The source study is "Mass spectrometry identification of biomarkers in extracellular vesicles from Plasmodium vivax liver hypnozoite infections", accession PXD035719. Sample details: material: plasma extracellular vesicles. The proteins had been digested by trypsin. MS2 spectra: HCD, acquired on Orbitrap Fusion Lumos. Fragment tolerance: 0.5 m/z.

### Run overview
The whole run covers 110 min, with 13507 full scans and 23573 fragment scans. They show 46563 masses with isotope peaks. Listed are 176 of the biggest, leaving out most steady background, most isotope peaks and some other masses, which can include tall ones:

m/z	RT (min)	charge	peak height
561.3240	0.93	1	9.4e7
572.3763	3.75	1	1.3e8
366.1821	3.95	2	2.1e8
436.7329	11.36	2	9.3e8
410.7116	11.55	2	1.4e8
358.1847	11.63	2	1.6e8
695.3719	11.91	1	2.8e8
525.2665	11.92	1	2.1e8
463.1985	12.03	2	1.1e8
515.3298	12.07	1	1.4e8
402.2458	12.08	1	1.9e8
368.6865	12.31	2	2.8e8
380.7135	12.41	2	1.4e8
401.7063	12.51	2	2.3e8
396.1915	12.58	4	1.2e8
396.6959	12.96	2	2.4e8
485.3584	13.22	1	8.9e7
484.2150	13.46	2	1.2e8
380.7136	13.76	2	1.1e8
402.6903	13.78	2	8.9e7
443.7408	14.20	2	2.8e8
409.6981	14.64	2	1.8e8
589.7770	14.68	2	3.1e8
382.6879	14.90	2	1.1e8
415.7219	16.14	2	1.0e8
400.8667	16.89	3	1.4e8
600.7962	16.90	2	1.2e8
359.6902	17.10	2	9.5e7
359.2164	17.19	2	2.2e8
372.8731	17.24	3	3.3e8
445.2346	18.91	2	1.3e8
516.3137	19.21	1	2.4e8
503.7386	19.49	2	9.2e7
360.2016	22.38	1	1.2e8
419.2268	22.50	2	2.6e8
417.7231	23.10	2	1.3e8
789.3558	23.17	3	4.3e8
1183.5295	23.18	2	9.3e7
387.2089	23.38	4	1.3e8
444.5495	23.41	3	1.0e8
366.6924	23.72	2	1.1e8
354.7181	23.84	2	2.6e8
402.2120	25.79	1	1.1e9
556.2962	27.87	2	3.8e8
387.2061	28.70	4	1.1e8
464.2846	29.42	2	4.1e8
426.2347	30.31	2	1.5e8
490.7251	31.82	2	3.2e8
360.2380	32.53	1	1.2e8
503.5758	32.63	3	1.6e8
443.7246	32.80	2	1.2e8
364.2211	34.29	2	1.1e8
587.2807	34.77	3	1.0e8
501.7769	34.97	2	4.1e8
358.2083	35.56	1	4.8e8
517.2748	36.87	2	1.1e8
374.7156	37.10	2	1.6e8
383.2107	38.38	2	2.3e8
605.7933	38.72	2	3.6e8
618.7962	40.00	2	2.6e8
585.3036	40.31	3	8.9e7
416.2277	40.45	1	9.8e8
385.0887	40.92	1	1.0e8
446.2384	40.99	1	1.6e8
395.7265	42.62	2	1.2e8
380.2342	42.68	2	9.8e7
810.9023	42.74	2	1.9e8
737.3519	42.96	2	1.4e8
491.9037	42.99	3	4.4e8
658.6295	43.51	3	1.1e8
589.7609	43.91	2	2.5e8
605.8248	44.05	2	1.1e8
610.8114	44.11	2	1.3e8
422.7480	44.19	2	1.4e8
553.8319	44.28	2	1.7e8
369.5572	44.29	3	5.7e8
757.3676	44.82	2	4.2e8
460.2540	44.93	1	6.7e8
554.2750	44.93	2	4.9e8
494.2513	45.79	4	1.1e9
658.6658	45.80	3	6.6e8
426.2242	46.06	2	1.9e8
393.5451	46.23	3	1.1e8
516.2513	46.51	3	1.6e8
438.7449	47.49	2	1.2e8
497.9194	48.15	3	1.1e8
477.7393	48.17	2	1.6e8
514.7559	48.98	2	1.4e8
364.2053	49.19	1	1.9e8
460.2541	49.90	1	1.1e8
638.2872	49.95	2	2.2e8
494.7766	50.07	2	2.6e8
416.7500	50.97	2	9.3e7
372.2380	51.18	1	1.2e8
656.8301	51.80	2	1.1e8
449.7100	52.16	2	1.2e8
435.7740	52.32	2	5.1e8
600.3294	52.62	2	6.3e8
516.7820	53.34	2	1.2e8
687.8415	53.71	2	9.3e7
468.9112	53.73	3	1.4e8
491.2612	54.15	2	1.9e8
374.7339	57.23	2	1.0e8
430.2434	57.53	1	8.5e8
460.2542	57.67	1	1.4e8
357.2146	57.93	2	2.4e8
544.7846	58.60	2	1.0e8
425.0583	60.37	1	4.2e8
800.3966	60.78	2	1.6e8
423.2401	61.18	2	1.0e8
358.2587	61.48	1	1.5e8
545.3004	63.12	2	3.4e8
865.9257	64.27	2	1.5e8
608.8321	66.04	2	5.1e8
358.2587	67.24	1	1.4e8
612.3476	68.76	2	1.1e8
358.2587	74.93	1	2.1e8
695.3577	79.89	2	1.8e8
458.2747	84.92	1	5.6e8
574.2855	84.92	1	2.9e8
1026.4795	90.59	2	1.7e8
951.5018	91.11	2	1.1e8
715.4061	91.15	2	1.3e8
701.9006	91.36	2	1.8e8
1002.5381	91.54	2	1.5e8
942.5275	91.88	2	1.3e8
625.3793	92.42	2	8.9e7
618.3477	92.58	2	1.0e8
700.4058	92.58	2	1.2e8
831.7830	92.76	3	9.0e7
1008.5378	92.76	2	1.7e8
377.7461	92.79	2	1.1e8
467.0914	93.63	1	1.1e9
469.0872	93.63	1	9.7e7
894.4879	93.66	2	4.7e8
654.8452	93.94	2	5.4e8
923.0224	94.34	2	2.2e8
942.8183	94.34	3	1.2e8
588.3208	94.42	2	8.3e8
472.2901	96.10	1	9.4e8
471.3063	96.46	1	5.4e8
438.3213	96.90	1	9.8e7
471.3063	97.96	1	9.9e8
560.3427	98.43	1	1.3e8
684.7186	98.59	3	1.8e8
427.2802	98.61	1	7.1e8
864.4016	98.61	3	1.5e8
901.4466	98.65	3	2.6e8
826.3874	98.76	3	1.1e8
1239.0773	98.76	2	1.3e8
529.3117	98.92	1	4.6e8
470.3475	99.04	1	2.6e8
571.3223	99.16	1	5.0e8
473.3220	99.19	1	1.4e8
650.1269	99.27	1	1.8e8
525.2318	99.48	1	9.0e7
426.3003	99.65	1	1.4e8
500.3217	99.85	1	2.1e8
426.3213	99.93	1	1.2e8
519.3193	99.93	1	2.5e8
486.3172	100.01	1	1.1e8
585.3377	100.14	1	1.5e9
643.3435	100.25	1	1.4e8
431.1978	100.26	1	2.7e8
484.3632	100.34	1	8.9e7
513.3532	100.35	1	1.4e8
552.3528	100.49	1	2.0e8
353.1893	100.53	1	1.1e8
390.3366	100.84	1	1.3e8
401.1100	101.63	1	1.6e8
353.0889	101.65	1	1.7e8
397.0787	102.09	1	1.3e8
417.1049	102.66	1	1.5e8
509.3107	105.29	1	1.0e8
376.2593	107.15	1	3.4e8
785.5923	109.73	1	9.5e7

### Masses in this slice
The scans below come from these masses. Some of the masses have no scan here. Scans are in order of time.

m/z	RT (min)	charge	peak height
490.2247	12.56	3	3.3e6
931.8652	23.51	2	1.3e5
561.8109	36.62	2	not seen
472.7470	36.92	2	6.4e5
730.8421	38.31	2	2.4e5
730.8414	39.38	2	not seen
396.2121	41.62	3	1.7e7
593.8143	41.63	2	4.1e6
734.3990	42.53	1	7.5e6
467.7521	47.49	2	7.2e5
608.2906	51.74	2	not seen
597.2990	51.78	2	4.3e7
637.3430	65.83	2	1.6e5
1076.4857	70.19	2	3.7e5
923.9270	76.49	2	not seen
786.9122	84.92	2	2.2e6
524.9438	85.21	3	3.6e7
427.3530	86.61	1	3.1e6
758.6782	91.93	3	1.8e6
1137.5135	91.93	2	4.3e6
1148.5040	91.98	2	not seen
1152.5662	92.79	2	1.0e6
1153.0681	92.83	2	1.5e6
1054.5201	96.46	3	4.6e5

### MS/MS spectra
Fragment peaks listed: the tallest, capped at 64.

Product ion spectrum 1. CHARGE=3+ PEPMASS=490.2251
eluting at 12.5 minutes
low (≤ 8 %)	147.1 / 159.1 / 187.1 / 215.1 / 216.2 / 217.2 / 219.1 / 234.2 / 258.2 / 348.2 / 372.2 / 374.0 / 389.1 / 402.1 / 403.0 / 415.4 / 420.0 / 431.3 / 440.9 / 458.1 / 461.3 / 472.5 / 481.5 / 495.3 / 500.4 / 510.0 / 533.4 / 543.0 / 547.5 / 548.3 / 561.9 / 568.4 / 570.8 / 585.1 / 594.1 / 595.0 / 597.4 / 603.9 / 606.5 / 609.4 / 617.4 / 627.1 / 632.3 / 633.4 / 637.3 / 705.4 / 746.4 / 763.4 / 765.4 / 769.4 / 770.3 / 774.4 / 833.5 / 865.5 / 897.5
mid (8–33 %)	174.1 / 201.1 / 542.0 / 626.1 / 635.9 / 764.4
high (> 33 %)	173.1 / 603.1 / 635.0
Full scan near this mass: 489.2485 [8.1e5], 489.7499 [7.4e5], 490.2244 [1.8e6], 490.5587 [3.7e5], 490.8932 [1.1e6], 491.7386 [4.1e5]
Assignment: SIGEGQQHHM[+15.9949]GGSK
P(correct): 0.99
Peak identities: 147.1 is y1 | 173.1 is a2 | 201.1 is b2 | 258.2 is b3 | 348.2 is y4 | 495.3 is y5 | 542.0 is y10^2 | 606.5 is y11^2 | 626.1 is y12-H2O^2 | 632.3 is y6 | 633.4 is y6 isotope | 635.0 is y12^2 | 769.4 is y7 | 770.3 is y7 isotope | 897.5 is y8

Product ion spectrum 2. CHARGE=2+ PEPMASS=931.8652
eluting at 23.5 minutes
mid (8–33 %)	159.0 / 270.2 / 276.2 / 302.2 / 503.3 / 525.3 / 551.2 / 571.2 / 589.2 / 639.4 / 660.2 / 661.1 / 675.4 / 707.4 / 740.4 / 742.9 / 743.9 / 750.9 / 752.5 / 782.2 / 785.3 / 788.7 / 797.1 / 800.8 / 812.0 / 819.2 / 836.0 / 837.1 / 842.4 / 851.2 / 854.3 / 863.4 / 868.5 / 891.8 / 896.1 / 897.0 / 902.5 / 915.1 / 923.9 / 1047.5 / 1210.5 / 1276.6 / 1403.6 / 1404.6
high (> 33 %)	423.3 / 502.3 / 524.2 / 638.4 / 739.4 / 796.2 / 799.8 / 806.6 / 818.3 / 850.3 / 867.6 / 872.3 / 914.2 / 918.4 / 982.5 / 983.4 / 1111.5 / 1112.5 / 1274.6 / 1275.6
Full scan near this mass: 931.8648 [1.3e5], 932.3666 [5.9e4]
Assignment: ASEGDEYEDQTSQM[+15.9949]EK
P(correct): 0.99
Peak identities: 159.0 is b2 | 270.2 is b3-H2O | 276.2 is y2 | 423.3 is y3 | 551.2 is y4 | 571.2 is b6-H2O | 589.2 is b6 | 638.4 is y5 | 639.4 is y5 isotope | 739.4 is y6 | 740.4 is y6 isotope | 750.9 is y12-H2O^2 | 788.7 is y13^2 | 863.4 is b8-H2O | 867.6 is y7 | 868.5 is y7 isotope | 982.5 is y8 | 983.4 is y8 isotope | 1111.5 is y9 | 1112.5 is y9 isotope | 1274.6 is y10 | 1275.6 is y10 isotope | 1403.6 is y11 | 1404.6 is y11 isotope

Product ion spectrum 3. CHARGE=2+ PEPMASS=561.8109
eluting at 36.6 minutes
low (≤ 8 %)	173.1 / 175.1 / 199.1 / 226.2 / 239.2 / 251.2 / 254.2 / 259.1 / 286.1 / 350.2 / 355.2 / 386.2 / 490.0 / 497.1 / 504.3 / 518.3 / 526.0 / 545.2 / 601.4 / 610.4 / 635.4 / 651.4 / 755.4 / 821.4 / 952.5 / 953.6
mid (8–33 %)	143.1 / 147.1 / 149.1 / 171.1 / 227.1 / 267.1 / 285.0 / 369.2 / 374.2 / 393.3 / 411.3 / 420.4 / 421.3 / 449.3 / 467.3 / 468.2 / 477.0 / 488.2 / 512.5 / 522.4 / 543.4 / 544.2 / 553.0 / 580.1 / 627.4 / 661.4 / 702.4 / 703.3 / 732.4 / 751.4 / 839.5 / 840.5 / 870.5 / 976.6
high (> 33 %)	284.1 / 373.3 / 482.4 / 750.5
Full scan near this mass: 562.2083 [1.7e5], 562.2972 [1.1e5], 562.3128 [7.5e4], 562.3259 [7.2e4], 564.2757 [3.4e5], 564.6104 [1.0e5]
Assignment: VAIHTLDPEK
P(correct): 0.99
Peak identities: 143.1 is a2 | 147.1 is y1 | 171.1 is b2 | 284.1 is b3 | 355.2 is y3-H2O | 373.3 is y3 | 374.2 is y3 isotope | 393.3 is a4 | 420.4 is y7^2 | 421.3 is b4 | 477.0 is y8^2 | 488.2 is y4 | 504.3 is b5-H2O | 512.5 is y9^2 | 522.4 is b5 | 553.0 is precursor-H2O^2 | 601.4 is y5 | 635.4 is b6 | 702.4 is y6 | 703.3 is y6 isotope | 732.4 is b7-H2O | 750.5 is b7 | 751.4 is b7 isotope | 821.4 is y7-H2O | 839.5 is y7 | 840.5 is y7 isotope | 952.5 is y8 | 976.6 is b9

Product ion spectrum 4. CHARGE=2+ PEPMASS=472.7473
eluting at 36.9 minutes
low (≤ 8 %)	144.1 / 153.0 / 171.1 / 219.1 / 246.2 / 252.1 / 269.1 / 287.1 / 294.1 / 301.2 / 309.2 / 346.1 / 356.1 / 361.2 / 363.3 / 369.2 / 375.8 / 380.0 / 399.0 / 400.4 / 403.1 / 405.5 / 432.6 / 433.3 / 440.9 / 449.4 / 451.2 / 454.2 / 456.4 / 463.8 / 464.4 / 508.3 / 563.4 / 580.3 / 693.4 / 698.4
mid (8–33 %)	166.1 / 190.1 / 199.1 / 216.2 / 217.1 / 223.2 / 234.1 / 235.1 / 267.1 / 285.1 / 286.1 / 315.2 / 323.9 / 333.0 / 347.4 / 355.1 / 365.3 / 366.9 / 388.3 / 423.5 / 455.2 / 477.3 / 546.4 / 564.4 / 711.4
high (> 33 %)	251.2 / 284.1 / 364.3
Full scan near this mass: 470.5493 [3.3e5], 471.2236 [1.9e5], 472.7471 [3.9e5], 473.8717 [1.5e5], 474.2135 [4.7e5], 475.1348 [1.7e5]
Assignment: IHLISM[+15.9949]QS
P(correct): 0.99
Peak identities: 216.2 is y2-H2O | 223.2 is a2 | 234.1 is y2 | 251.2 is b2 | 364.3 is b3 | 365.3 is b3 isotope | 451.2 is y4-NH3 | 477.3 is b4 | 546.4 is b5-H2O | 564.4 is b5 | 693.4 is b6-H2O | 711.4 is b6

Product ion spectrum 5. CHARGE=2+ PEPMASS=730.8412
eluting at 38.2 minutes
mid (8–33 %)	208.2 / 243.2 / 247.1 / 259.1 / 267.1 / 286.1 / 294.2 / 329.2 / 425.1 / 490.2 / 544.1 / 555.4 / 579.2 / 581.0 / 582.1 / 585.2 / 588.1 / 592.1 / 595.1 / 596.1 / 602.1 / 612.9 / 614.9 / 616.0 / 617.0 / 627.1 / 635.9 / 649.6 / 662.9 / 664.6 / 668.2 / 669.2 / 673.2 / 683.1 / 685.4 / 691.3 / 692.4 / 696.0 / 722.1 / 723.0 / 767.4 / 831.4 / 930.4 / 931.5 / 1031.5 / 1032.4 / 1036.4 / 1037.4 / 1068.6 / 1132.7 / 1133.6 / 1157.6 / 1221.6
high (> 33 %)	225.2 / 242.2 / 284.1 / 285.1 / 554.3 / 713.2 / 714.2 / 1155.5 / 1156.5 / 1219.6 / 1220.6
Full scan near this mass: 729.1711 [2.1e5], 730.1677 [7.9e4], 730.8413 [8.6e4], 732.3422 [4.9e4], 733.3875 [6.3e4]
Assignment: LQSTTVM[+31.9898]NPYM[+15.9949]K
P(correct): 0.85
Competing matches: another sequence or form (confidence 0.15)
Peak identities: 225.2 is b2-NH3 | 242.2 is b2 | 294.2 is y2 | 329.2 is b3 | 554.3 is y4 | 555.4 is y4 isotope | 668.2 is y5 | 669.2 is y5 isotope | 722.1 is precursor-H2O^2 | 831.4 is y6 | 930.4 is y7 | 1031.5 is y8 | 1032.4 is y8 isotope | 1132.7 is y9 | 1133.6 is y9 isotope | 1219.6 is y10 | 1220.6 is y10 isotope

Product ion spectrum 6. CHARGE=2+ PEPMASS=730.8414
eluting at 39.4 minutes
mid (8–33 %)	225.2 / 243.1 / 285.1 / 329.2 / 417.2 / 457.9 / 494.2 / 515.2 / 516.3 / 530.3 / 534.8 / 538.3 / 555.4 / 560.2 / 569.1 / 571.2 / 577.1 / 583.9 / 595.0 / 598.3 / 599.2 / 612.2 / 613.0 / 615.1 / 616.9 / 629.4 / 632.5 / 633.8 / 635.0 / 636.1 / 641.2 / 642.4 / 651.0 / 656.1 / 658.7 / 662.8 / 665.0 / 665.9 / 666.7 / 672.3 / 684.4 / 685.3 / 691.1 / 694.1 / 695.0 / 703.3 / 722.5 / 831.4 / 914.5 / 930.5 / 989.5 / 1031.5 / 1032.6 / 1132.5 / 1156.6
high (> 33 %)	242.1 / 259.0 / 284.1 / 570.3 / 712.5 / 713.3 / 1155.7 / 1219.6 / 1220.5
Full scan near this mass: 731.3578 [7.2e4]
Same precursor as scan 5. A modification may sit on another residue here, which would move the fragments between the two sites. Recurring here: that scan's b2, b3, y6, y7, y8, y9 and y10.
Assignment: LQSTTVM[+15.9949]NPYM[+31.9898]K
P(correct): 0.85
Competing matches: another sequence or form (confidence 0.15)
Peak identities: 225.2 is b2-NH3 | 242.1 is b2 | 329.2 is b3 | 516.3 is y8^2 | 570.3 is y4 | 571.2 is y4 isotope | 684.4 is y5 | 685.3 is y5 isotope | 831.4 is y6 | 930.5 is y7 | 1031.5 is y8 | 1032.6 is y8 isotope | 1132.5 is y9 | 1219.6 is y10 | 1220.5 is y10 isotope

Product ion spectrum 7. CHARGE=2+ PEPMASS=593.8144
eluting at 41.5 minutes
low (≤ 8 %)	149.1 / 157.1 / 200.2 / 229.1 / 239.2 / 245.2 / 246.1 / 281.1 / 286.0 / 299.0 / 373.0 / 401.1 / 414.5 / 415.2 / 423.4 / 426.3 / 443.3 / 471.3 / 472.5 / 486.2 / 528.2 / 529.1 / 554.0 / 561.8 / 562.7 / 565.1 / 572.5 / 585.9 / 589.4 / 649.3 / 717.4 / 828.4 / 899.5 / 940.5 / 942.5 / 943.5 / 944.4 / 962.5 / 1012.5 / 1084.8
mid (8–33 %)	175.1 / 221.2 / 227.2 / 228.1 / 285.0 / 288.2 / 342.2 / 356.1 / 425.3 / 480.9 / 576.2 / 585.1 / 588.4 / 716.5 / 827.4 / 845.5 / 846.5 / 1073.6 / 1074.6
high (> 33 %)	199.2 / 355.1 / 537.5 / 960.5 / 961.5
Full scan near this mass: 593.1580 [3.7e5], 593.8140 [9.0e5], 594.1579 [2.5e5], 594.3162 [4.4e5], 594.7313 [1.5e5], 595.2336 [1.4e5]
Assignment: ILDEQYHIR
P(correct): 0.99
Peak identities: 157.1 is y1-H2O | 175.1 is y1 | 199.2 is a2 | 227.2 is b2 | 288.2 is y2 | 342.2 is b3 | 423.4 is y6^2 | 425.3 is y3 | 426.3 is y3 isotope | 443.3 is a4 | 471.3 is b4 | 480.9 is y7^2 | 537.5 is y8^2 | 585.1 is precursor-H2O^2 | 588.4 is y4 | 589.4 is y4 isotope | 716.5 is y5 | 717.4 is y5 isotope | 827.4 is y6-H2O | 845.5 is y6 | 846.5 is y6 isotope | 899.5 is b7 | 942.5 is y7-H2O | 943.5 is y7-NH3 | 944.4 is y7-NH3 isotope | 960.5 is y7 | 961.5 is y7 isotope | 1012.5 is b8 | 1073.6 is y8 | 1074.6 is y8 isotope

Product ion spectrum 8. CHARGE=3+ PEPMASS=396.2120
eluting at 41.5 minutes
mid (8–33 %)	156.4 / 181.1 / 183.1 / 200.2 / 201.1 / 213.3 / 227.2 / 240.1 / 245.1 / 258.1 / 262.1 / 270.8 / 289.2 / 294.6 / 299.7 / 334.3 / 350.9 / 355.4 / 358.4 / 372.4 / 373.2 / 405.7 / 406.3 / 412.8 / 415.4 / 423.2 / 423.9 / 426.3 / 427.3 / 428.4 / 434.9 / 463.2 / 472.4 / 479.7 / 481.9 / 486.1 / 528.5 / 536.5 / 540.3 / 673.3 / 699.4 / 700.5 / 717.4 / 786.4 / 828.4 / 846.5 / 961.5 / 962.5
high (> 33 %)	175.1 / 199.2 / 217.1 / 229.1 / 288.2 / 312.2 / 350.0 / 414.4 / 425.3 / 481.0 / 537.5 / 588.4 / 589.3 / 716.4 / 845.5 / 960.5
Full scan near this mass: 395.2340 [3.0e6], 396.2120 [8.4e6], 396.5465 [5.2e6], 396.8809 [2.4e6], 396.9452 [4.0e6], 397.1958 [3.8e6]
Same neutral mass as scan 7, in a different charge state and at about the same time. The peaks in common include that scan's y2, y3, y4, y5, y6, y7, y7^2 and y8^2.
Assignment: ILDEQYHIR
P(correct): 0.99
Peak identities: 175.1 is y1 | 199.2 is a2 | 213.3 is y3^2 | 227.2 is b2 | 288.2 is y2 | 425.3 is y3 | 426.3 is y3 isotope | 481.0 is y7^2 | 537.5 is y8^2 | 588.4 is y4 | 589.3 is y4 isotope | 699.4 is y5-NH3 | 700.5 is y5-NH3 isotope | 716.4 is y5 | 717.4 is y5 isotope | 828.4 is y6-NH3 | 845.5 is y6 | 846.5 is y6 isotope | 960.5 is y7 | 961.5 is y7 isotope

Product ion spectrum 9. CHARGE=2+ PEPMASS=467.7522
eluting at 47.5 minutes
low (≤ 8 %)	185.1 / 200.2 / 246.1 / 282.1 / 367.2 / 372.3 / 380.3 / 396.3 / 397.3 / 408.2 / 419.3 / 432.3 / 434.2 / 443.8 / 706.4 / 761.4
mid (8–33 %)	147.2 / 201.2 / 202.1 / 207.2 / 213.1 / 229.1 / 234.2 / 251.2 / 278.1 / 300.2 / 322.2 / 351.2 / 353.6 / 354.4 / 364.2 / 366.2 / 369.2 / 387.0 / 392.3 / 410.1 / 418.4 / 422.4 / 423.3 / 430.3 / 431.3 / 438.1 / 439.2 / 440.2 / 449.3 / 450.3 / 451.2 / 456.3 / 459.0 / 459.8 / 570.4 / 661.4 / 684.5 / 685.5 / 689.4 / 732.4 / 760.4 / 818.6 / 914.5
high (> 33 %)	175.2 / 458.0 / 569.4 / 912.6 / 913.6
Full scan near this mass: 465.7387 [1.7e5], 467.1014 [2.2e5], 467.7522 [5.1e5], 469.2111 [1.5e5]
Assignment: VEDIPLAR, carrying a sodium ion in place of a proton (+21.982 Da) at an undetermined site
P(correct): 0.90
Peak identities: 175.2 is y1 | 246.1 is y2 | 251.2 is b2 | 366.2 is b3 | 367.2 is b3 isotope | 418.4 is y7^2 | 456.3 is y4 | 569.4 is y5 | 570.4 is y5 isotope | 661.4 is a6 | 684.5 is y6 | 689.4 is b6 | 732.4 is a7 | 760.4 is b7 | 761.4 is b7 isotope

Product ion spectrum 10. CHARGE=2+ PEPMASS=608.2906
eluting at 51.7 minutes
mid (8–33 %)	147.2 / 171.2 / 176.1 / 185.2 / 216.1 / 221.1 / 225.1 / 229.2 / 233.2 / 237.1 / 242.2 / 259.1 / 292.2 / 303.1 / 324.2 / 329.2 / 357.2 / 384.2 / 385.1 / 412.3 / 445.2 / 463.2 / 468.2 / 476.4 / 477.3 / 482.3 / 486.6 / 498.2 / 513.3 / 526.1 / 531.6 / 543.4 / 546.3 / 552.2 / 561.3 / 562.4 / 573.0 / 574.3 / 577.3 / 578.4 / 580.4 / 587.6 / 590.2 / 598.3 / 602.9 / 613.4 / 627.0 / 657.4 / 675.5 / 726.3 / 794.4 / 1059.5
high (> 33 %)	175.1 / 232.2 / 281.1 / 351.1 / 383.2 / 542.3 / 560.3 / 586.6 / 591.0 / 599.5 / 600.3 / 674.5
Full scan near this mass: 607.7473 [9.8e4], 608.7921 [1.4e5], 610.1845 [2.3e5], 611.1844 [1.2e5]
Assignment: YGALDLTNNGR with a sodium ion in place of a proton (+21.982 Da) (unlocalised)
P(correct): 0.90
Peak identities: 175.1 is y1 | 221.1 is b2 | 232.2 is y2 | 281.1 is y5^2 | 292.2 is b3 | 542.3 is b5 | 543.4 is b5 isotope | 599.5 is precursor-H2O^2 | 674.5 is y6 | 675.5 is y6 isotope | 794.4 is y7-NH3

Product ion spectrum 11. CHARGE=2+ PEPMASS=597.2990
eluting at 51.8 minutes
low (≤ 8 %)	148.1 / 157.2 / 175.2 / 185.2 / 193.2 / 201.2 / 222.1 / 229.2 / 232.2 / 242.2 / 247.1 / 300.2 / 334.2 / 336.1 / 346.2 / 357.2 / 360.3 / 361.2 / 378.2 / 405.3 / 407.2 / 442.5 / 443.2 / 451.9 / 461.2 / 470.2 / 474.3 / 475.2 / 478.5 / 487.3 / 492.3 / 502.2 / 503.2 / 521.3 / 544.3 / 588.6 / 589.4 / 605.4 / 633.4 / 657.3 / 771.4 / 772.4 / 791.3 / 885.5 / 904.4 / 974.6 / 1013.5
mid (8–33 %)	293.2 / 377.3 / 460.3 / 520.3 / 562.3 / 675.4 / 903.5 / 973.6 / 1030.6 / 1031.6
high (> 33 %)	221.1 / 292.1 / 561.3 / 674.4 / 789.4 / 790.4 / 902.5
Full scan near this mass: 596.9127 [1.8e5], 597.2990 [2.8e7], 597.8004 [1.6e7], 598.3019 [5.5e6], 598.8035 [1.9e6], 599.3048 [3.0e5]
Compared with scan 10, this peptide measures about 21.98 Da lighter. The peaks in common include that scan's b2, b3, y1, y2 and y6. Shifted by that mass: scan 10's b5 to 520.3.
Assignment: YGALDLTNNGR
P(correct): 0.99
Peak identities: 157.2 is y1-H2O | 175.2 is y1 | 193.2 is a2 | 221.1 is b2 | 232.2 is y2 | 292.1 is b3 | 346.2 is y3 | 377.3 is a4 | 405.3 is b4 | 443.2 is y4-NH3 | 451.9 is y8^2 | 460.3 is y4 | 461.2 is y4 isotope | 492.3 is a5 | 502.2 is b5-H2O | 503.2 is b5-H2O isotope | 520.3 is b5 | 521.3 is b5 isotope | 561.3 is y5 | 562.3 is y5 isotope | 605.4 is a6 | 633.4 is b6 | 674.4 is y6 | 675.4 is y6 isotope | 771.4 is y7-H2O | 772.4 is y7-NH3 | 789.4 is y7 | 790.4 is y7 isotope | 902.5 is y8 | 903.5 is y8 isotope | 973.6 is y9 | 974.6 is y9 isotope | 1030.6 is y10 | 1031.6 is y10 isotope

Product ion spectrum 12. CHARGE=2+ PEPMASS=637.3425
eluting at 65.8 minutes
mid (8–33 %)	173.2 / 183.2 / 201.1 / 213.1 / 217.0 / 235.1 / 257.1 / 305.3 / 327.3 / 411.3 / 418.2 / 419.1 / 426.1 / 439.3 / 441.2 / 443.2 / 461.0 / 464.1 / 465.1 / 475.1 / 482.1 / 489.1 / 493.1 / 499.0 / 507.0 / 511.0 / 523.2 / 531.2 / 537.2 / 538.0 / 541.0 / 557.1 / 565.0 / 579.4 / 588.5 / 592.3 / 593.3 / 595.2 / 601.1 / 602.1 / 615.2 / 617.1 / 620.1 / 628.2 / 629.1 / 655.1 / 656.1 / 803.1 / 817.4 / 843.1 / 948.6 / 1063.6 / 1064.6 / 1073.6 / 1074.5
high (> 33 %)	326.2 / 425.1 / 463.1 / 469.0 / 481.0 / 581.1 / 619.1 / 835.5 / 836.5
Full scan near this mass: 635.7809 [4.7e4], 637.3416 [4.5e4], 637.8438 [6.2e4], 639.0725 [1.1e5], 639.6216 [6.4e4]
Assignment: LPDLPGNYVTKG
P(correct): 0.99
Peak identities: 183.2 is a2 | 305.3 is y3 | 326.2 is b3 | 411.3 is a4 | 439.3 is b4 | 475.1 is y9^2 | 581.1 is y11^2 | 835.5 is y8 | 836.5 is y8 isotope | 948.6 is y9 | 1063.6 is y10 | 1064.6 is y10 isotope

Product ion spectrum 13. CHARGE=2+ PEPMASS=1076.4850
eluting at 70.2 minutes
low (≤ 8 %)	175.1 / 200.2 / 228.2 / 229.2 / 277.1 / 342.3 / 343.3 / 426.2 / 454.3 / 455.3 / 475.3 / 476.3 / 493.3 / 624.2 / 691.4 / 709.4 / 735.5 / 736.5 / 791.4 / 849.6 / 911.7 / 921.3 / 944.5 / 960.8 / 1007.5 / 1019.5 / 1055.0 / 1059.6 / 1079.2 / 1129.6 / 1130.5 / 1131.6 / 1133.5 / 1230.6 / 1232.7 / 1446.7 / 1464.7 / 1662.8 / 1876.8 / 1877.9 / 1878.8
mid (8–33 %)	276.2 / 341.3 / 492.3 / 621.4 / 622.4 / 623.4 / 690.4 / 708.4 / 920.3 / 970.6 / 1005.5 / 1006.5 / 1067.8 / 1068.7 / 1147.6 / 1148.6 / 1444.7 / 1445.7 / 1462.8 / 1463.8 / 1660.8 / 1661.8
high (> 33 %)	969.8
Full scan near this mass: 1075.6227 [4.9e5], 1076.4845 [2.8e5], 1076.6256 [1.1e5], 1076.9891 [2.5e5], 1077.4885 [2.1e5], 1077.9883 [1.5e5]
Assignment: VDVPAADLSDQVPDTDSETR and a sodium ion in place of a proton (+21.982 Da), position not fixed by the fragments
P(correct): 0.40
Competing matches: another sequence or form (confidence 0.60)
Peak identities: 175.1 is y1 | 276.2 is y2 | 454.3 is a5 | 475.3 is y4-NH3 | 492.3 is y4 | 493.3 is y4 isotope | 690.4 is b7 | 708.4 is y6 | 709.4 is y6 isotope | 791.4 is y14-H2O^2 | 920.3 is y17^2 or y8 | 969.8 is y18^2 | 1005.5 is b10 | 1006.5 is b10 isotope | 1019.5 is y9 | 1067.8 is precursor-H2O^2 | 1129.6 is y10-H2O | 1130.5 is y10-NH3 | 1131.6 is y10-NH3 isotope | 1133.5 is b11 | 1147.6 is y10 | 1148.6 is y10 isotope | 1232.7 is b12 | 1444.7 is b14 | 1462.8 is y13 | 1463.8 is y13 isotope | 1660.8 is b16 | 1661.8 is b16 isotope | 1876.8 is b18

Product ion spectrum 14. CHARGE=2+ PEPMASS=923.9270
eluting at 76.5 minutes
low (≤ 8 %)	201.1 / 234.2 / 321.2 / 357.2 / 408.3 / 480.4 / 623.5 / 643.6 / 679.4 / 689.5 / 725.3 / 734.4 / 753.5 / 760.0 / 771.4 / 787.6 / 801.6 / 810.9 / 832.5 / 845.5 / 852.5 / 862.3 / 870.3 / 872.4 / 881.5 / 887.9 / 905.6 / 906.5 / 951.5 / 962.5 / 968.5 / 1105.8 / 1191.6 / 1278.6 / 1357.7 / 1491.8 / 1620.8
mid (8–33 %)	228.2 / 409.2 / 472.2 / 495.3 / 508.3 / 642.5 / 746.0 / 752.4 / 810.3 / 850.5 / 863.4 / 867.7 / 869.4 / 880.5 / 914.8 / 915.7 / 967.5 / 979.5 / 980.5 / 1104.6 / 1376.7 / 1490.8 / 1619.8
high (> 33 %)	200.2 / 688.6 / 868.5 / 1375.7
Assignment: NIEDPSSHVPEFSSSSK
P(correct): 0.99
Peak identities: 200.2 is a2 | 228.2 is b2 | 234.2 is y2 | 321.2 is y3 | 357.2 is b3 | 408.3 is y4 | 472.2 is b4 | 495.3 is y5 | 642.5 is y6 | 679.4 is y13-H2O^2 | 688.6 is y13^2 | 725.3 is b7-H2O | 746.0 is y14^2 | 771.4 is y7 | 810.3 is y15^2 | 850.5 is y8-H2O | 852.5 is a8 | 862.3 is b8-H2O | 863.4 is b8-NH3 | 868.5 is y8 | 869.4 is y8 isotope | 880.5 is b8 | 881.5 is b8 isotope | 914.8 is precursor-H2O^2 | 951.5 is a9 | 962.5 is b9-NH3 | 967.5 is y9 | 968.5 is y9 isotope | 979.5 is b9 | 980.5 is b9 isotope | 1104.6 is y10 | 1105.8 is y10 isotope | 1191.6 is y11 | 1278.6 is y12 | 1357.7 is y13-H2O | 1375.7 is y13 | 1376.7 is y13 isotope | 1490.8 is y14 | 1491.8 is y14 isotope | 1619.8 is y15 | 1620.8 is y15 isotope

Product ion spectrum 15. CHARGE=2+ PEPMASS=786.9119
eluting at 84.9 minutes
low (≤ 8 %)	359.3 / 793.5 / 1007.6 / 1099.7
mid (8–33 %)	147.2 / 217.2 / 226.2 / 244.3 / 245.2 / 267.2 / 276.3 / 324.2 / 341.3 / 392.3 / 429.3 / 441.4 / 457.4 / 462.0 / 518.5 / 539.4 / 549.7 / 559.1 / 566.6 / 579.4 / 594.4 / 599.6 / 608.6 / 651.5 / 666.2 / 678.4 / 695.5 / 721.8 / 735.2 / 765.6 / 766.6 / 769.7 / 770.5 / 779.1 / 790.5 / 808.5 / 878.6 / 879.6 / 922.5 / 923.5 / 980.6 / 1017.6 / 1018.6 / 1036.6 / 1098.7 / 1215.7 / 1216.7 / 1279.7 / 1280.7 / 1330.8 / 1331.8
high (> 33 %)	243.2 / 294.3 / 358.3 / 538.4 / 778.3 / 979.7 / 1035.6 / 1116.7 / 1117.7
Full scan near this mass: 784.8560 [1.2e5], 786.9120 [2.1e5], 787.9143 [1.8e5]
Assignment: NQDVHTINLPFFK
P(correct): 0.99
Peak identities: 147.2 is y1 | 226.2 is b2-NH3 | 243.2 is b2 | 276.3 is y2-H2O | 294.3 is y2 | 341.3 is b3-NH3 | 358.3 is b3 | 359.3 is b3 isotope | 429.3 is a4 | 441.4 is y3 | 457.4 is b4 | 462.0 is b8^2 | 518.5 is b9^2 | 538.4 is y4 | 539.4 is y4 isotope | 559.1 is y9^2 | 594.4 is b5 | 608.6 is y10^2 | 651.5 is y5 | 666.2 is y11^2 | 678.4 is b6-NH3 | 695.5 is b6 | 765.6 is y6 | 766.6 is y6 isotope | 778.3 is precursor-H2O^2 | 790.5 is b7-H2O | 808.5 is b7 | 878.6 is y7 | 879.6 is y7 isotope | 922.5 is b8 | 923.5 is b8 isotope | 979.7 is y8 | 980.6 is y8 isotope | 1007.6 is a9 | 1017.6 is b9-H2O | 1018.6 is b9-NH3 | 1035.6 is b9 | 1036.6 is b9 isotope | 1098.7 is y9-H2O | 1116.7 is y9 | 1117.7 is y9 isotope | 1215.7 is y10 | 1216.7 is y10 isotope | 1279.7 is b11 | 1280.7 is b11 isotope | 1330.8 is y11 | 1331.8 is y11 isotope

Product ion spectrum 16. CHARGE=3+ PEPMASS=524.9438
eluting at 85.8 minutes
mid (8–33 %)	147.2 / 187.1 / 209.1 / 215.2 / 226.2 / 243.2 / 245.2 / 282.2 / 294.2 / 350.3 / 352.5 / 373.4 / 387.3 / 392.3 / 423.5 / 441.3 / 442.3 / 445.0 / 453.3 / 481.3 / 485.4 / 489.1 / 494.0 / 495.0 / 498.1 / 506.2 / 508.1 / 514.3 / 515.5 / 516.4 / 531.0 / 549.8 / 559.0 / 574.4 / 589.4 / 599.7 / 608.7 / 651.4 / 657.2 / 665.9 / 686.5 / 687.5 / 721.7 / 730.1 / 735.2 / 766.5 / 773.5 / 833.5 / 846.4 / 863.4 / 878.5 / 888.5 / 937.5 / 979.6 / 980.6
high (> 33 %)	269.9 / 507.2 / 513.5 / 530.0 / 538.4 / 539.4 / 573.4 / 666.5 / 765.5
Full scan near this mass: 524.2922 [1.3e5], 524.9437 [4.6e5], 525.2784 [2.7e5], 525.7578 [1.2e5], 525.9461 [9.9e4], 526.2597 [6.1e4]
Same neutral mass as scan 15, at another charge. The peaks in common include scan 15's y4, y5, y6, y7, y8, y9^2, y10^2 and y11^2.
Assignment: NQDVHTINLPFFK
P(correct): 0.99
Peak identities: 147.2 is y1 | 215.2 is a2 | 226.2 is b2-NH3 | 243.2 is b2 | 269.9 is y4^2 | 294.2 is y2 | 441.3 is y3 | 538.4 is y4 | 539.4 is y4 isotope | 559.0 is y9^2 | 608.7 is y10^2 | 651.4 is y5 | 665.9 is y11^2 | 730.1 is y12^2 | 765.5 is y6 | 766.5 is y6 isotope | 878.5 is y7 | 979.6 is y8 | 980.6 is y8 isotope

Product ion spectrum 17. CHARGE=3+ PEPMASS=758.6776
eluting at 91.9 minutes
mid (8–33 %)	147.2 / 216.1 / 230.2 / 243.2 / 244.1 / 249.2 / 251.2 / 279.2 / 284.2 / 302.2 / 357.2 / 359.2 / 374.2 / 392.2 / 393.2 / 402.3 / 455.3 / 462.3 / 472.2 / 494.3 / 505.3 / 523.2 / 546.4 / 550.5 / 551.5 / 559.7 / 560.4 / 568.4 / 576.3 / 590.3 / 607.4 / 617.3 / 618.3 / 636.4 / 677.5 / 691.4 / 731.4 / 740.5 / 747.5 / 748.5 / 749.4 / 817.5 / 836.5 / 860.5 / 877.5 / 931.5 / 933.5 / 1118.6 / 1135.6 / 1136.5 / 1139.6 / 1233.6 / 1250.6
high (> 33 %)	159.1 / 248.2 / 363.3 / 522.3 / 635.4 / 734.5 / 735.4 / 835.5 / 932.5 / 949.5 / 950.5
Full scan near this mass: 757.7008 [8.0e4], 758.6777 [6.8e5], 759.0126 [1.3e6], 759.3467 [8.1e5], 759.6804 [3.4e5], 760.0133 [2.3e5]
Assignment: YDNEIIEFDWNTGTNVDTK
P(correct): 0.99
Peak identities: 147.2 is y1 | 159.1 is W immonium | 248.2 is y2 | 251.2 is a2 | 279.2 is b2 | 363.3 is y3 | 393.2 is b3 | 462.3 is y4 | 494.3 is a4 | 505.3 is b4-NH3 | 522.3 is b4 | 523.2 is b4 isotope | 568.4 is y10^2 | 576.3 is y5 | 617.3 is b5-H2O | 618.3 is b5-NH3 | 635.4 is b5 | 636.4 is b5 isotope | 677.5 is y6 | 731.4 is b6-NH3 | 734.5 is y7 | 735.4 is y7 isotope | 748.5 is b6 | 749.4 is b6 isotope | 817.5 is y8-H2O | 835.5 is y8 | 836.5 is y8 isotope | 860.5 is b7-NH3 | 877.5 is b7 | 931.5 is y9-H2O | 932.5 is y16-H2O^2 or y9-NH3 | 949.5 is y9 | 950.5 is y9 isotope | 1118.6 is y10-NH3 | 1135.6 is y10 | 1136.5 is y10 isotope | 1139.6 is b9 | 1233.6 is y11-NH3 | 1250.6 is y11

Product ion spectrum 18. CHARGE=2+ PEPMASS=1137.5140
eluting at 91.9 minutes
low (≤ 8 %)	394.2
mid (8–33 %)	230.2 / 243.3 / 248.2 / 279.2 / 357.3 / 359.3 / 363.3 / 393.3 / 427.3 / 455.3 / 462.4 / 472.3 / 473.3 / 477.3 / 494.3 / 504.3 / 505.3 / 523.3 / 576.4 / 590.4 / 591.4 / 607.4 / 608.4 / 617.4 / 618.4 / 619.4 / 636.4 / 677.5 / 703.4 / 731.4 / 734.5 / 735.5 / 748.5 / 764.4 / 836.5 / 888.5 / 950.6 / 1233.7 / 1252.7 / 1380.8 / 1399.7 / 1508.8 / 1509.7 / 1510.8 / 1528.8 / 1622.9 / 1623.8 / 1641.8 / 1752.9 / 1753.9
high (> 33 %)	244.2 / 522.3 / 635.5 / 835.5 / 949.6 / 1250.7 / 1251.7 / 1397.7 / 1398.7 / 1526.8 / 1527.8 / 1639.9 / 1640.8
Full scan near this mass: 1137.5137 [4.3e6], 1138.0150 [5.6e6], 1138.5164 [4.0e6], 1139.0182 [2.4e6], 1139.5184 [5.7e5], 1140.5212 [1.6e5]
The same neutral mass as scan 17, in a different charge state and at about the same time. The peaks in common include scan 17's y3, y4, y5, y6, y7, y8, y9 and y11.
Assignment: YDNEIIEFDWNTGTNVDTK
P(correct): 0.99
Peak identities: 230.2 is y2-H2O | 248.2 is y2 | 279.2 is b2 | 363.3 is y3 | 393.3 is b3 | 394.2 is b3 isotope | 462.4 is y4 | 494.3 is a4 | 504.3 is b4-H2O | 505.3 is b4-NH3 | 522.3 is b4 | 523.3 is b4 isotope | 576.4 is y5 | 607.4 is a5 | 617.4 is b5-H2O | 618.4 is b5-NH3 | 619.4 is b5-NH3 isotope | 635.5 is b5 | 636.4 is b5 isotope | 677.5 is y6 | 731.4 is b6-NH3 | 734.5 is y7 | 735.5 is y7 isotope | 748.5 is b6 | 835.5 is y8 | 836.5 is y8 isotope | 949.6 is y9 | 950.6 is y9 isotope | 1233.7 is y11-NH3 | 1250.7 is y11 | 1251.7 is y11 isotope | 1380.8 is y12-NH3 | 1397.7 is y12 | 1398.7 is y12 isotope | 1508.8 is y13-H2O | 1509.7 is y13-NH3 | 1510.8 is y13-NH3 isotope | 1526.8 is y13 | 1527.8 is y13 isotope | 1622.9 is y14-NH3 | 1623.8 is y14-NH3 isotope | 1639.9 is y14 | 1640.8 is y14 isotope | 1752.9 is y15

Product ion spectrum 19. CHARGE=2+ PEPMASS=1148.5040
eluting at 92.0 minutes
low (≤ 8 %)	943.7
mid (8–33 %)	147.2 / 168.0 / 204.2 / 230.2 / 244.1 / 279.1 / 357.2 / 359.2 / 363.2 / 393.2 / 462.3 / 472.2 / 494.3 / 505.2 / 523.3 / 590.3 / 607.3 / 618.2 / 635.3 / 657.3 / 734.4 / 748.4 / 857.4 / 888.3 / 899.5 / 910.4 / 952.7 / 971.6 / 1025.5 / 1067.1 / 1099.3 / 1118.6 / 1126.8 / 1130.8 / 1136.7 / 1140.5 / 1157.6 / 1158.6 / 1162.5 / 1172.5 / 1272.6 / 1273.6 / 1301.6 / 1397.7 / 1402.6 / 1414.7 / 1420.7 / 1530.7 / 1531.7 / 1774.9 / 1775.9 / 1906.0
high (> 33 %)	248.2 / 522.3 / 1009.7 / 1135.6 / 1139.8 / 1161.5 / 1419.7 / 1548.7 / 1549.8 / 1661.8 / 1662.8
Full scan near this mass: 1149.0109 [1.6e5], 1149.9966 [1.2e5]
Relative to scan 18, this peptide measures about 21.98 Da heavier. The peaks in common include that scan's b3, b4, b5, b6, y2, y3, y4 and y7. Shifted by that mass: scan 18's y11 to 1272.6, y12 to 1419.7, y13 to 1548.7, y14 to 1661.8, y15 to 1774.9.
Assignment: YDNEIIEFDWNTGTNVDTK plus a sodium ion in place of a proton (+21.982 Da), site not determined
P(correct): 0.90
Peak identities: 147.2 is y1 | 230.2 is y2-H2O | 248.2 is y2 | 279.1 is b2 | 363.2 is y3 | 393.2 is b3 | 462.3 is y4 | 494.3 is a4 | 505.2 is b4-NH3 | 522.3 is b4 | 523.3 is b4 isotope | 607.3 is a5 | 618.2 is b5-NH3 | 635.3 is b5 | 734.4 is y7 | 748.4 is b6 | 888.3 is y15^2 | 943.7 is y16-H2O^2 | 952.7 is y16^2 | 1009.7 is y17^2 | 1067.1 is y18^2 | 1118.6 is y10-NH3 | 1135.6 is y10 | 1136.7 is y10 isotope | 1139.8 is precursor-H2O^2 | 1161.5 is b9 | 1162.5 is b9 isotope | 1272.6 is y11 | 1273.6 is y11 isotope | 1402.6 is y12-NH3 | 1419.7 is y12 | 1420.7 is y12 isotope | 1530.7 is y13-H2O | 1548.7 is y13 | 1549.8 is y13 isotope | 1661.8 is y14 | 1662.8 is y14 isotope | 1774.9 is y15 | 1775.9 is y15 isotope

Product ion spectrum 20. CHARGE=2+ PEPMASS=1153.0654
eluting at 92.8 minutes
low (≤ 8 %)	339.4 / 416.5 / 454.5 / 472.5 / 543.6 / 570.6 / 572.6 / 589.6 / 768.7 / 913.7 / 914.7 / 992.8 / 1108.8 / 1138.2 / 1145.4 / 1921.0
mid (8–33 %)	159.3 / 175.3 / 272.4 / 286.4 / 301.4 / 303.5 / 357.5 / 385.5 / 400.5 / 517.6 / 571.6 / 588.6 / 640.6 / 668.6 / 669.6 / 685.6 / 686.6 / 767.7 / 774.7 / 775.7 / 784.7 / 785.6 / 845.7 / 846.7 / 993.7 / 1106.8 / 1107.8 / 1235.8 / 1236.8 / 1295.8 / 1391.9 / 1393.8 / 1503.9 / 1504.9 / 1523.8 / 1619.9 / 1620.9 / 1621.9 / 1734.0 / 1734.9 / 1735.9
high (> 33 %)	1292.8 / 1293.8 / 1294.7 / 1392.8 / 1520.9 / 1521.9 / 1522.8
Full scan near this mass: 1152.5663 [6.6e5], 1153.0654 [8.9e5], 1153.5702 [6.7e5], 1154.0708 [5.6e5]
Assignment: VDGIWNVEVGENFAGEATLQR picked at isotope +1
P(correct): 0.65
Competing matches: VDGIWNVEVGEN[+0.9840]FAGEATLQR (confidence 0.30)
Either deamidation, or the instrument picked a heavier isotope.
Peak identities (best match): 159.3 is W immonium | 175.3 is y1 | 272.4 is b3 | 303.5 is y2 | 357.5 is a4 | 385.5 is b4 | 416.5 is y3 | 517.6 is y4 | 543.6 is a5 | 570.6 is y5-H2O | 571.6 is b5 or y5-NH3 | 588.6 is y5 | 589.6 is y5 isotope | 668.6 is b6-NH3 | 685.6 is b6 | 767.7 is b7-NH3 | 774.7 is y7 | 784.7 is b7 | 845.7 is y8 | 913.7 is b8 | 992.8 is y9 | 1106.8 is y10 | 1235.8 is y11 | 1292.8 is y12 | 1391.9 is y13 | 1503.9 is y14-NH3 | 1504.9 is y14-NH3 isotope | 1520.9 is y14 | 1619.9 is y15 | 1734.0 is y16

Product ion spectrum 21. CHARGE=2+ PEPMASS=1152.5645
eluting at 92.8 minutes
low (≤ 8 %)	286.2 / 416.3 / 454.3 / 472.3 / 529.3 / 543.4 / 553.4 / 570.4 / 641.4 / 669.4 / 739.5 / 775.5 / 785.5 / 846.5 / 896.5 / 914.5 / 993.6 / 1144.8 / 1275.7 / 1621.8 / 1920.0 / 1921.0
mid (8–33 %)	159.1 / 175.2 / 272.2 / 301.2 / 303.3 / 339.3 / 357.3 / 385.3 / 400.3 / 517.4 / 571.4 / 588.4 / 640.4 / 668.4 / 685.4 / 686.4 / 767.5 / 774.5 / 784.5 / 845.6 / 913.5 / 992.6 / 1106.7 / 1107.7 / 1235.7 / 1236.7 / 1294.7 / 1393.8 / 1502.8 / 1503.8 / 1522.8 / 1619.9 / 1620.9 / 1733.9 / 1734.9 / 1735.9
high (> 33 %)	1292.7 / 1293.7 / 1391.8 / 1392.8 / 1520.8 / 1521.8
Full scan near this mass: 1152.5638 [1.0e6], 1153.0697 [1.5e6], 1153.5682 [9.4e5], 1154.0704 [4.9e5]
Assignment: VDGIWNVEVGENFAGEATLQR
P(correct): 0.99
Peak identities: 159.1 is W immonium | 175.2 is y1 | 272.2 is b3 | 286.2 is y2-NH3 | 303.3 is y2 | 357.3 is a4 | 385.3 is b4 | 416.3 is y3 | 517.4 is y4 | 543.4 is a5 | 553.4 is b5-H2O | 570.4 is y5-H2O | 571.4 is b5 | 588.4 is y5 | 668.4 is b6-NH3 | 669.4 is b6-NH3 isotope | 685.4 is b6 | 686.4 is b6 isotope | 767.5 is b7-NH3 | 774.5 is y7 | 775.5 is y7 isotope | 784.5 is b7 | 785.5 is b7 isotope | 845.6 is y8 | 846.5 is y8 isotope | 896.5 is b8-NH3 | 913.5 is b8 | 914.5 is b8 isotope | 992.6 is y9 | 993.6 is y9 isotope | 1106.7 is y10 | 1107.7 is y10 isotope | 1235.7 is y11 | 1236.7 is y11 isotope | 1275.7 is y12-NH3 | 1292.7 is y12 | 1293.7 is y12 isotope | 1391.8 is y13 | 1392.8 is y13 isotope | 1502.8 is y14-H2O or a14 | 1503.8 is y14-NH3 | 1520.8 is y14 | 1521.8 is y14 isotope | 1619.9 is y15 | 1620.9 is y15 isotope | 1733.9 is y16 | 1734.9 is y16 isotope | 1920.0 is y17 | 1921.0 is y17 isotope

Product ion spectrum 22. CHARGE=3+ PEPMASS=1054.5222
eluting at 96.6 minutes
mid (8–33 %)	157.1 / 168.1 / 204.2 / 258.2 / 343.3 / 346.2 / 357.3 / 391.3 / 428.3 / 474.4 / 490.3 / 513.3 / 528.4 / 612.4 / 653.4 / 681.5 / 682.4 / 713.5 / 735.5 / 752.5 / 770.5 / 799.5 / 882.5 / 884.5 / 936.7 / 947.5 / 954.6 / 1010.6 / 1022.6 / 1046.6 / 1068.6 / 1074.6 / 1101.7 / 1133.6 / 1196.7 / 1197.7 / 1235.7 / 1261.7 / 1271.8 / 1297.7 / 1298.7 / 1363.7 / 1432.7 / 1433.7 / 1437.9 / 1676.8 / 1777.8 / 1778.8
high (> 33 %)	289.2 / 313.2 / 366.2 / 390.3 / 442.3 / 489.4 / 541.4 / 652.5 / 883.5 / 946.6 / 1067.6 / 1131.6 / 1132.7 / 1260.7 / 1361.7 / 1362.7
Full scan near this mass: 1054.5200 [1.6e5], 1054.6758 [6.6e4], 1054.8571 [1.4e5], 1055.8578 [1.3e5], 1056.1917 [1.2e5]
Assignment: AIQEVATGIAFLGITDEATEGQFM[+15.9949]YVTGGR
P(correct): 0.99
Peak identities: 289.2 is y3 | 313.2 is b3 | 357.3 is b7^2 | 390.3 is y4 | 391.3 is y4 isotope | 442.3 is b4 | 489.4 is y5 | 490.3 is y5 isotope | 513.3 is a5 | 541.4 is b5 | 612.4 is b6 | 652.5 is y6 | 653.4 is y6 isotope | 681.5 is y12^2 | 713.5 is b7 | 752.5 is b8-H2O | 770.5 is b8 | 799.5 is y7 | 883.5 is b9 | 884.5 is b9 isotope | 946.6 is y8 | 947.5 is y8 isotope | 954.6 is b10 | 1074.6 is y9 | 1101.7 is b11 | 1131.6 is y10 | 1132.7 is y10 isotope | 1196.7 is y22^2 or b12-H2O | 1260.7 is y11 | 1261.7 is y11 isotope | 1271.8 is b13 | 1361.7 is y12 | 1362.7 is y12 isotope | 1432.7 is y13 | 1433.7 is y13 isotope | 1676.8 is y15 | 1777.8 is y16 | 1778.8 is y16 isotope

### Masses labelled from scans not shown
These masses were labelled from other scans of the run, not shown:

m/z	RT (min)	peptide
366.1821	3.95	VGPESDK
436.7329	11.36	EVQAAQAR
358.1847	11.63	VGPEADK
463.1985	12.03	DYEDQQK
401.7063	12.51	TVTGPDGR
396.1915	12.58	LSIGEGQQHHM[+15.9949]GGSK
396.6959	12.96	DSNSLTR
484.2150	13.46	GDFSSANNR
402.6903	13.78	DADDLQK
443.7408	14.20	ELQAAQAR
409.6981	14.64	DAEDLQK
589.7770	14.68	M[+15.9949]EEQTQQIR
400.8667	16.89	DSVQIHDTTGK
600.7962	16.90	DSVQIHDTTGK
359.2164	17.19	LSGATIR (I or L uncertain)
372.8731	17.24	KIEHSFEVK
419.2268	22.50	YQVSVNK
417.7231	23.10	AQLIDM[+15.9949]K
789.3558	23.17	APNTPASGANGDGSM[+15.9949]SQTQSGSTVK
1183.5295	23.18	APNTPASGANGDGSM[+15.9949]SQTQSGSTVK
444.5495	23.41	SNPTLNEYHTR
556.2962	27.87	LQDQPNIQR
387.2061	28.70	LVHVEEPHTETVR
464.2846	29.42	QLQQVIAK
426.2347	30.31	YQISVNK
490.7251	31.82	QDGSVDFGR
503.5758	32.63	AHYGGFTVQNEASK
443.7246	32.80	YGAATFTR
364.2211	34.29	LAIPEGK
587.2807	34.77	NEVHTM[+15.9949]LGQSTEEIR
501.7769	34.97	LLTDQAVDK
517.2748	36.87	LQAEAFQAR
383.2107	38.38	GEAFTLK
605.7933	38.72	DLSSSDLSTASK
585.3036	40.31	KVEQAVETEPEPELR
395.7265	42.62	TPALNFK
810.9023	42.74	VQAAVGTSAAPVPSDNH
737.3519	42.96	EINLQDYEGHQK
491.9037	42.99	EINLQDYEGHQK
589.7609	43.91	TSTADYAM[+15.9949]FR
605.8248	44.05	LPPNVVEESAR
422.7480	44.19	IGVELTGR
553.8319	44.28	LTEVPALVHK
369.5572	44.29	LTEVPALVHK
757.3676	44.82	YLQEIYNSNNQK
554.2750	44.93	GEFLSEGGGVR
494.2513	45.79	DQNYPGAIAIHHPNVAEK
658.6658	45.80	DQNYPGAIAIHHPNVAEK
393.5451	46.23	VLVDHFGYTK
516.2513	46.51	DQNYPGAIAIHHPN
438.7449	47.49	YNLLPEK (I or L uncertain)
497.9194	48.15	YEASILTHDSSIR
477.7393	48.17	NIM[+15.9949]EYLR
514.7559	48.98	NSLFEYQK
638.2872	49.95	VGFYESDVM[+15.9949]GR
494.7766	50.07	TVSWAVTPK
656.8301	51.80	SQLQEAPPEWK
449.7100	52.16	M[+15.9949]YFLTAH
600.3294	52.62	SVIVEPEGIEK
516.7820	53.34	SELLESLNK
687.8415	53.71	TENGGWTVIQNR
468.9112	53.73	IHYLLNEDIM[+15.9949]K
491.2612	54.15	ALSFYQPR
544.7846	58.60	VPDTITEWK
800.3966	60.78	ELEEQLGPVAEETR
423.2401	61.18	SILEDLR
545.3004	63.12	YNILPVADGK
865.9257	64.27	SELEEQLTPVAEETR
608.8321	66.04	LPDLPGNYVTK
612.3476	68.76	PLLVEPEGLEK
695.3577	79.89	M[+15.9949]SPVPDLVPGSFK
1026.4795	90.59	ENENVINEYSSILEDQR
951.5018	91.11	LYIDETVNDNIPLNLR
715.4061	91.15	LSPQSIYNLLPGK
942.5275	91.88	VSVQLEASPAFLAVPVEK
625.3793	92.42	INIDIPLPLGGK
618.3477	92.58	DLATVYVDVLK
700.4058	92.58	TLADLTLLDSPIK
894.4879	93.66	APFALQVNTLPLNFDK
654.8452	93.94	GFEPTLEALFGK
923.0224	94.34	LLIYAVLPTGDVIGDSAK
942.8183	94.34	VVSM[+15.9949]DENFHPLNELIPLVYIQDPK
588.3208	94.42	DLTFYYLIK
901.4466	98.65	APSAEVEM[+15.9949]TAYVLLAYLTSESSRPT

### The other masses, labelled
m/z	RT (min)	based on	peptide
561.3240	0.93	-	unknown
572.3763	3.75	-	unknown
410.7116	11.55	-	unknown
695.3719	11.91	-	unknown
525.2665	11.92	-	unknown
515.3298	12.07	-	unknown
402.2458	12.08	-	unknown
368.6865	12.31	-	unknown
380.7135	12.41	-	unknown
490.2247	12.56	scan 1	SIGEGQQHHM[+15.9949]GGSK
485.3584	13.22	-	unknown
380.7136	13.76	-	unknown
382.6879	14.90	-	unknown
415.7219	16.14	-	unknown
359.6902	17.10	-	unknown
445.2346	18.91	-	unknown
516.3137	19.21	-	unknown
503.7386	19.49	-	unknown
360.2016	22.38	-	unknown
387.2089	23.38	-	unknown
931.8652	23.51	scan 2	ASEGDEYEDQTSQM[+15.9949]EK
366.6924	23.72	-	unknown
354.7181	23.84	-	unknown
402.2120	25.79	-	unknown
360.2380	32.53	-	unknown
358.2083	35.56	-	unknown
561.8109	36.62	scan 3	VAIHTLDPEK
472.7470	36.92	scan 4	IHLISM[+15.9949]QS
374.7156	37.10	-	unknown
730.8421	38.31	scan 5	LQSTTVM[+31.9898]NPYM[+15.9949]K
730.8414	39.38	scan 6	LQSTTVM[+15.9949]NPYM[+31.9898]K
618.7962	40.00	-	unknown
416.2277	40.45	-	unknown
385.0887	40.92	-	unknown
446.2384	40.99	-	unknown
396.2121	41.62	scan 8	ILDEQYHIR
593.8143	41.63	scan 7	ILDEQYHIR
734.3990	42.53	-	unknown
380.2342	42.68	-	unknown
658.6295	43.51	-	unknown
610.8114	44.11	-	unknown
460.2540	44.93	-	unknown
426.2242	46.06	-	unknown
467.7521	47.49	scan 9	VEDIPLAR with a sodium ion in place of a proton (+21.982 Da) (unlocalised)
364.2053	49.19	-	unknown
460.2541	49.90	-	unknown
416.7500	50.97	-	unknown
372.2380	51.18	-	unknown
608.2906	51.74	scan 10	YGALDLTNNGR with a sodium ion in place of a proton (+21.982 Da); the site is not settled
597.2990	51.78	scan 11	YGALDLTNNGR
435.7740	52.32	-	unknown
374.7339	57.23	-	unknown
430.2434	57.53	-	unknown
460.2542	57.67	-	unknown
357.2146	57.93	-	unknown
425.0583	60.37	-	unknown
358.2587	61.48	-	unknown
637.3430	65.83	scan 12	LPDLPGNYVTKG
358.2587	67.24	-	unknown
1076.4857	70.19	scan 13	VDVPAADLSDQVPDTDSETR, carrying a sodium ion in place of a proton (+21.982 Da) at an undetermined site (only a guess)
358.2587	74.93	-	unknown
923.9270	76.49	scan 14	NIEDPSSHVPEFSSSSK
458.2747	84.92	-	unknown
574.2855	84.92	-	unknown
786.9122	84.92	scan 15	NQDVHTINLPFFK
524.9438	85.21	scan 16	NQDVHTINLPFFK
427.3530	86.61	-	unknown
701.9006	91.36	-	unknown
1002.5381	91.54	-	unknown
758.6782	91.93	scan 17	YDNEIIEFDWNTGTNVDTK
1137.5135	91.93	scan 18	YDNEIIEFDWNTGTNVDTK
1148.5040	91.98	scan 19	YDNEIIEFDWNTGTNVDTK with a sodium ion in place of a proton (+21.982 Da); the site is not settled
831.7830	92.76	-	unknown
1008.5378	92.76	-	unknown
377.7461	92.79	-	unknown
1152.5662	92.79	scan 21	VDGIWNVEVGENFAGEATLQR
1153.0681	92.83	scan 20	VDGIWNVEVGENFAGEATLQR picked at isotope +1 (uncertain)
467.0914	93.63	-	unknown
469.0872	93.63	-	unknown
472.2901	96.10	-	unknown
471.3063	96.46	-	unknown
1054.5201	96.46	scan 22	AIQEVATGIAFLGITDEATEGQFM[+15.9949]YVTGGR
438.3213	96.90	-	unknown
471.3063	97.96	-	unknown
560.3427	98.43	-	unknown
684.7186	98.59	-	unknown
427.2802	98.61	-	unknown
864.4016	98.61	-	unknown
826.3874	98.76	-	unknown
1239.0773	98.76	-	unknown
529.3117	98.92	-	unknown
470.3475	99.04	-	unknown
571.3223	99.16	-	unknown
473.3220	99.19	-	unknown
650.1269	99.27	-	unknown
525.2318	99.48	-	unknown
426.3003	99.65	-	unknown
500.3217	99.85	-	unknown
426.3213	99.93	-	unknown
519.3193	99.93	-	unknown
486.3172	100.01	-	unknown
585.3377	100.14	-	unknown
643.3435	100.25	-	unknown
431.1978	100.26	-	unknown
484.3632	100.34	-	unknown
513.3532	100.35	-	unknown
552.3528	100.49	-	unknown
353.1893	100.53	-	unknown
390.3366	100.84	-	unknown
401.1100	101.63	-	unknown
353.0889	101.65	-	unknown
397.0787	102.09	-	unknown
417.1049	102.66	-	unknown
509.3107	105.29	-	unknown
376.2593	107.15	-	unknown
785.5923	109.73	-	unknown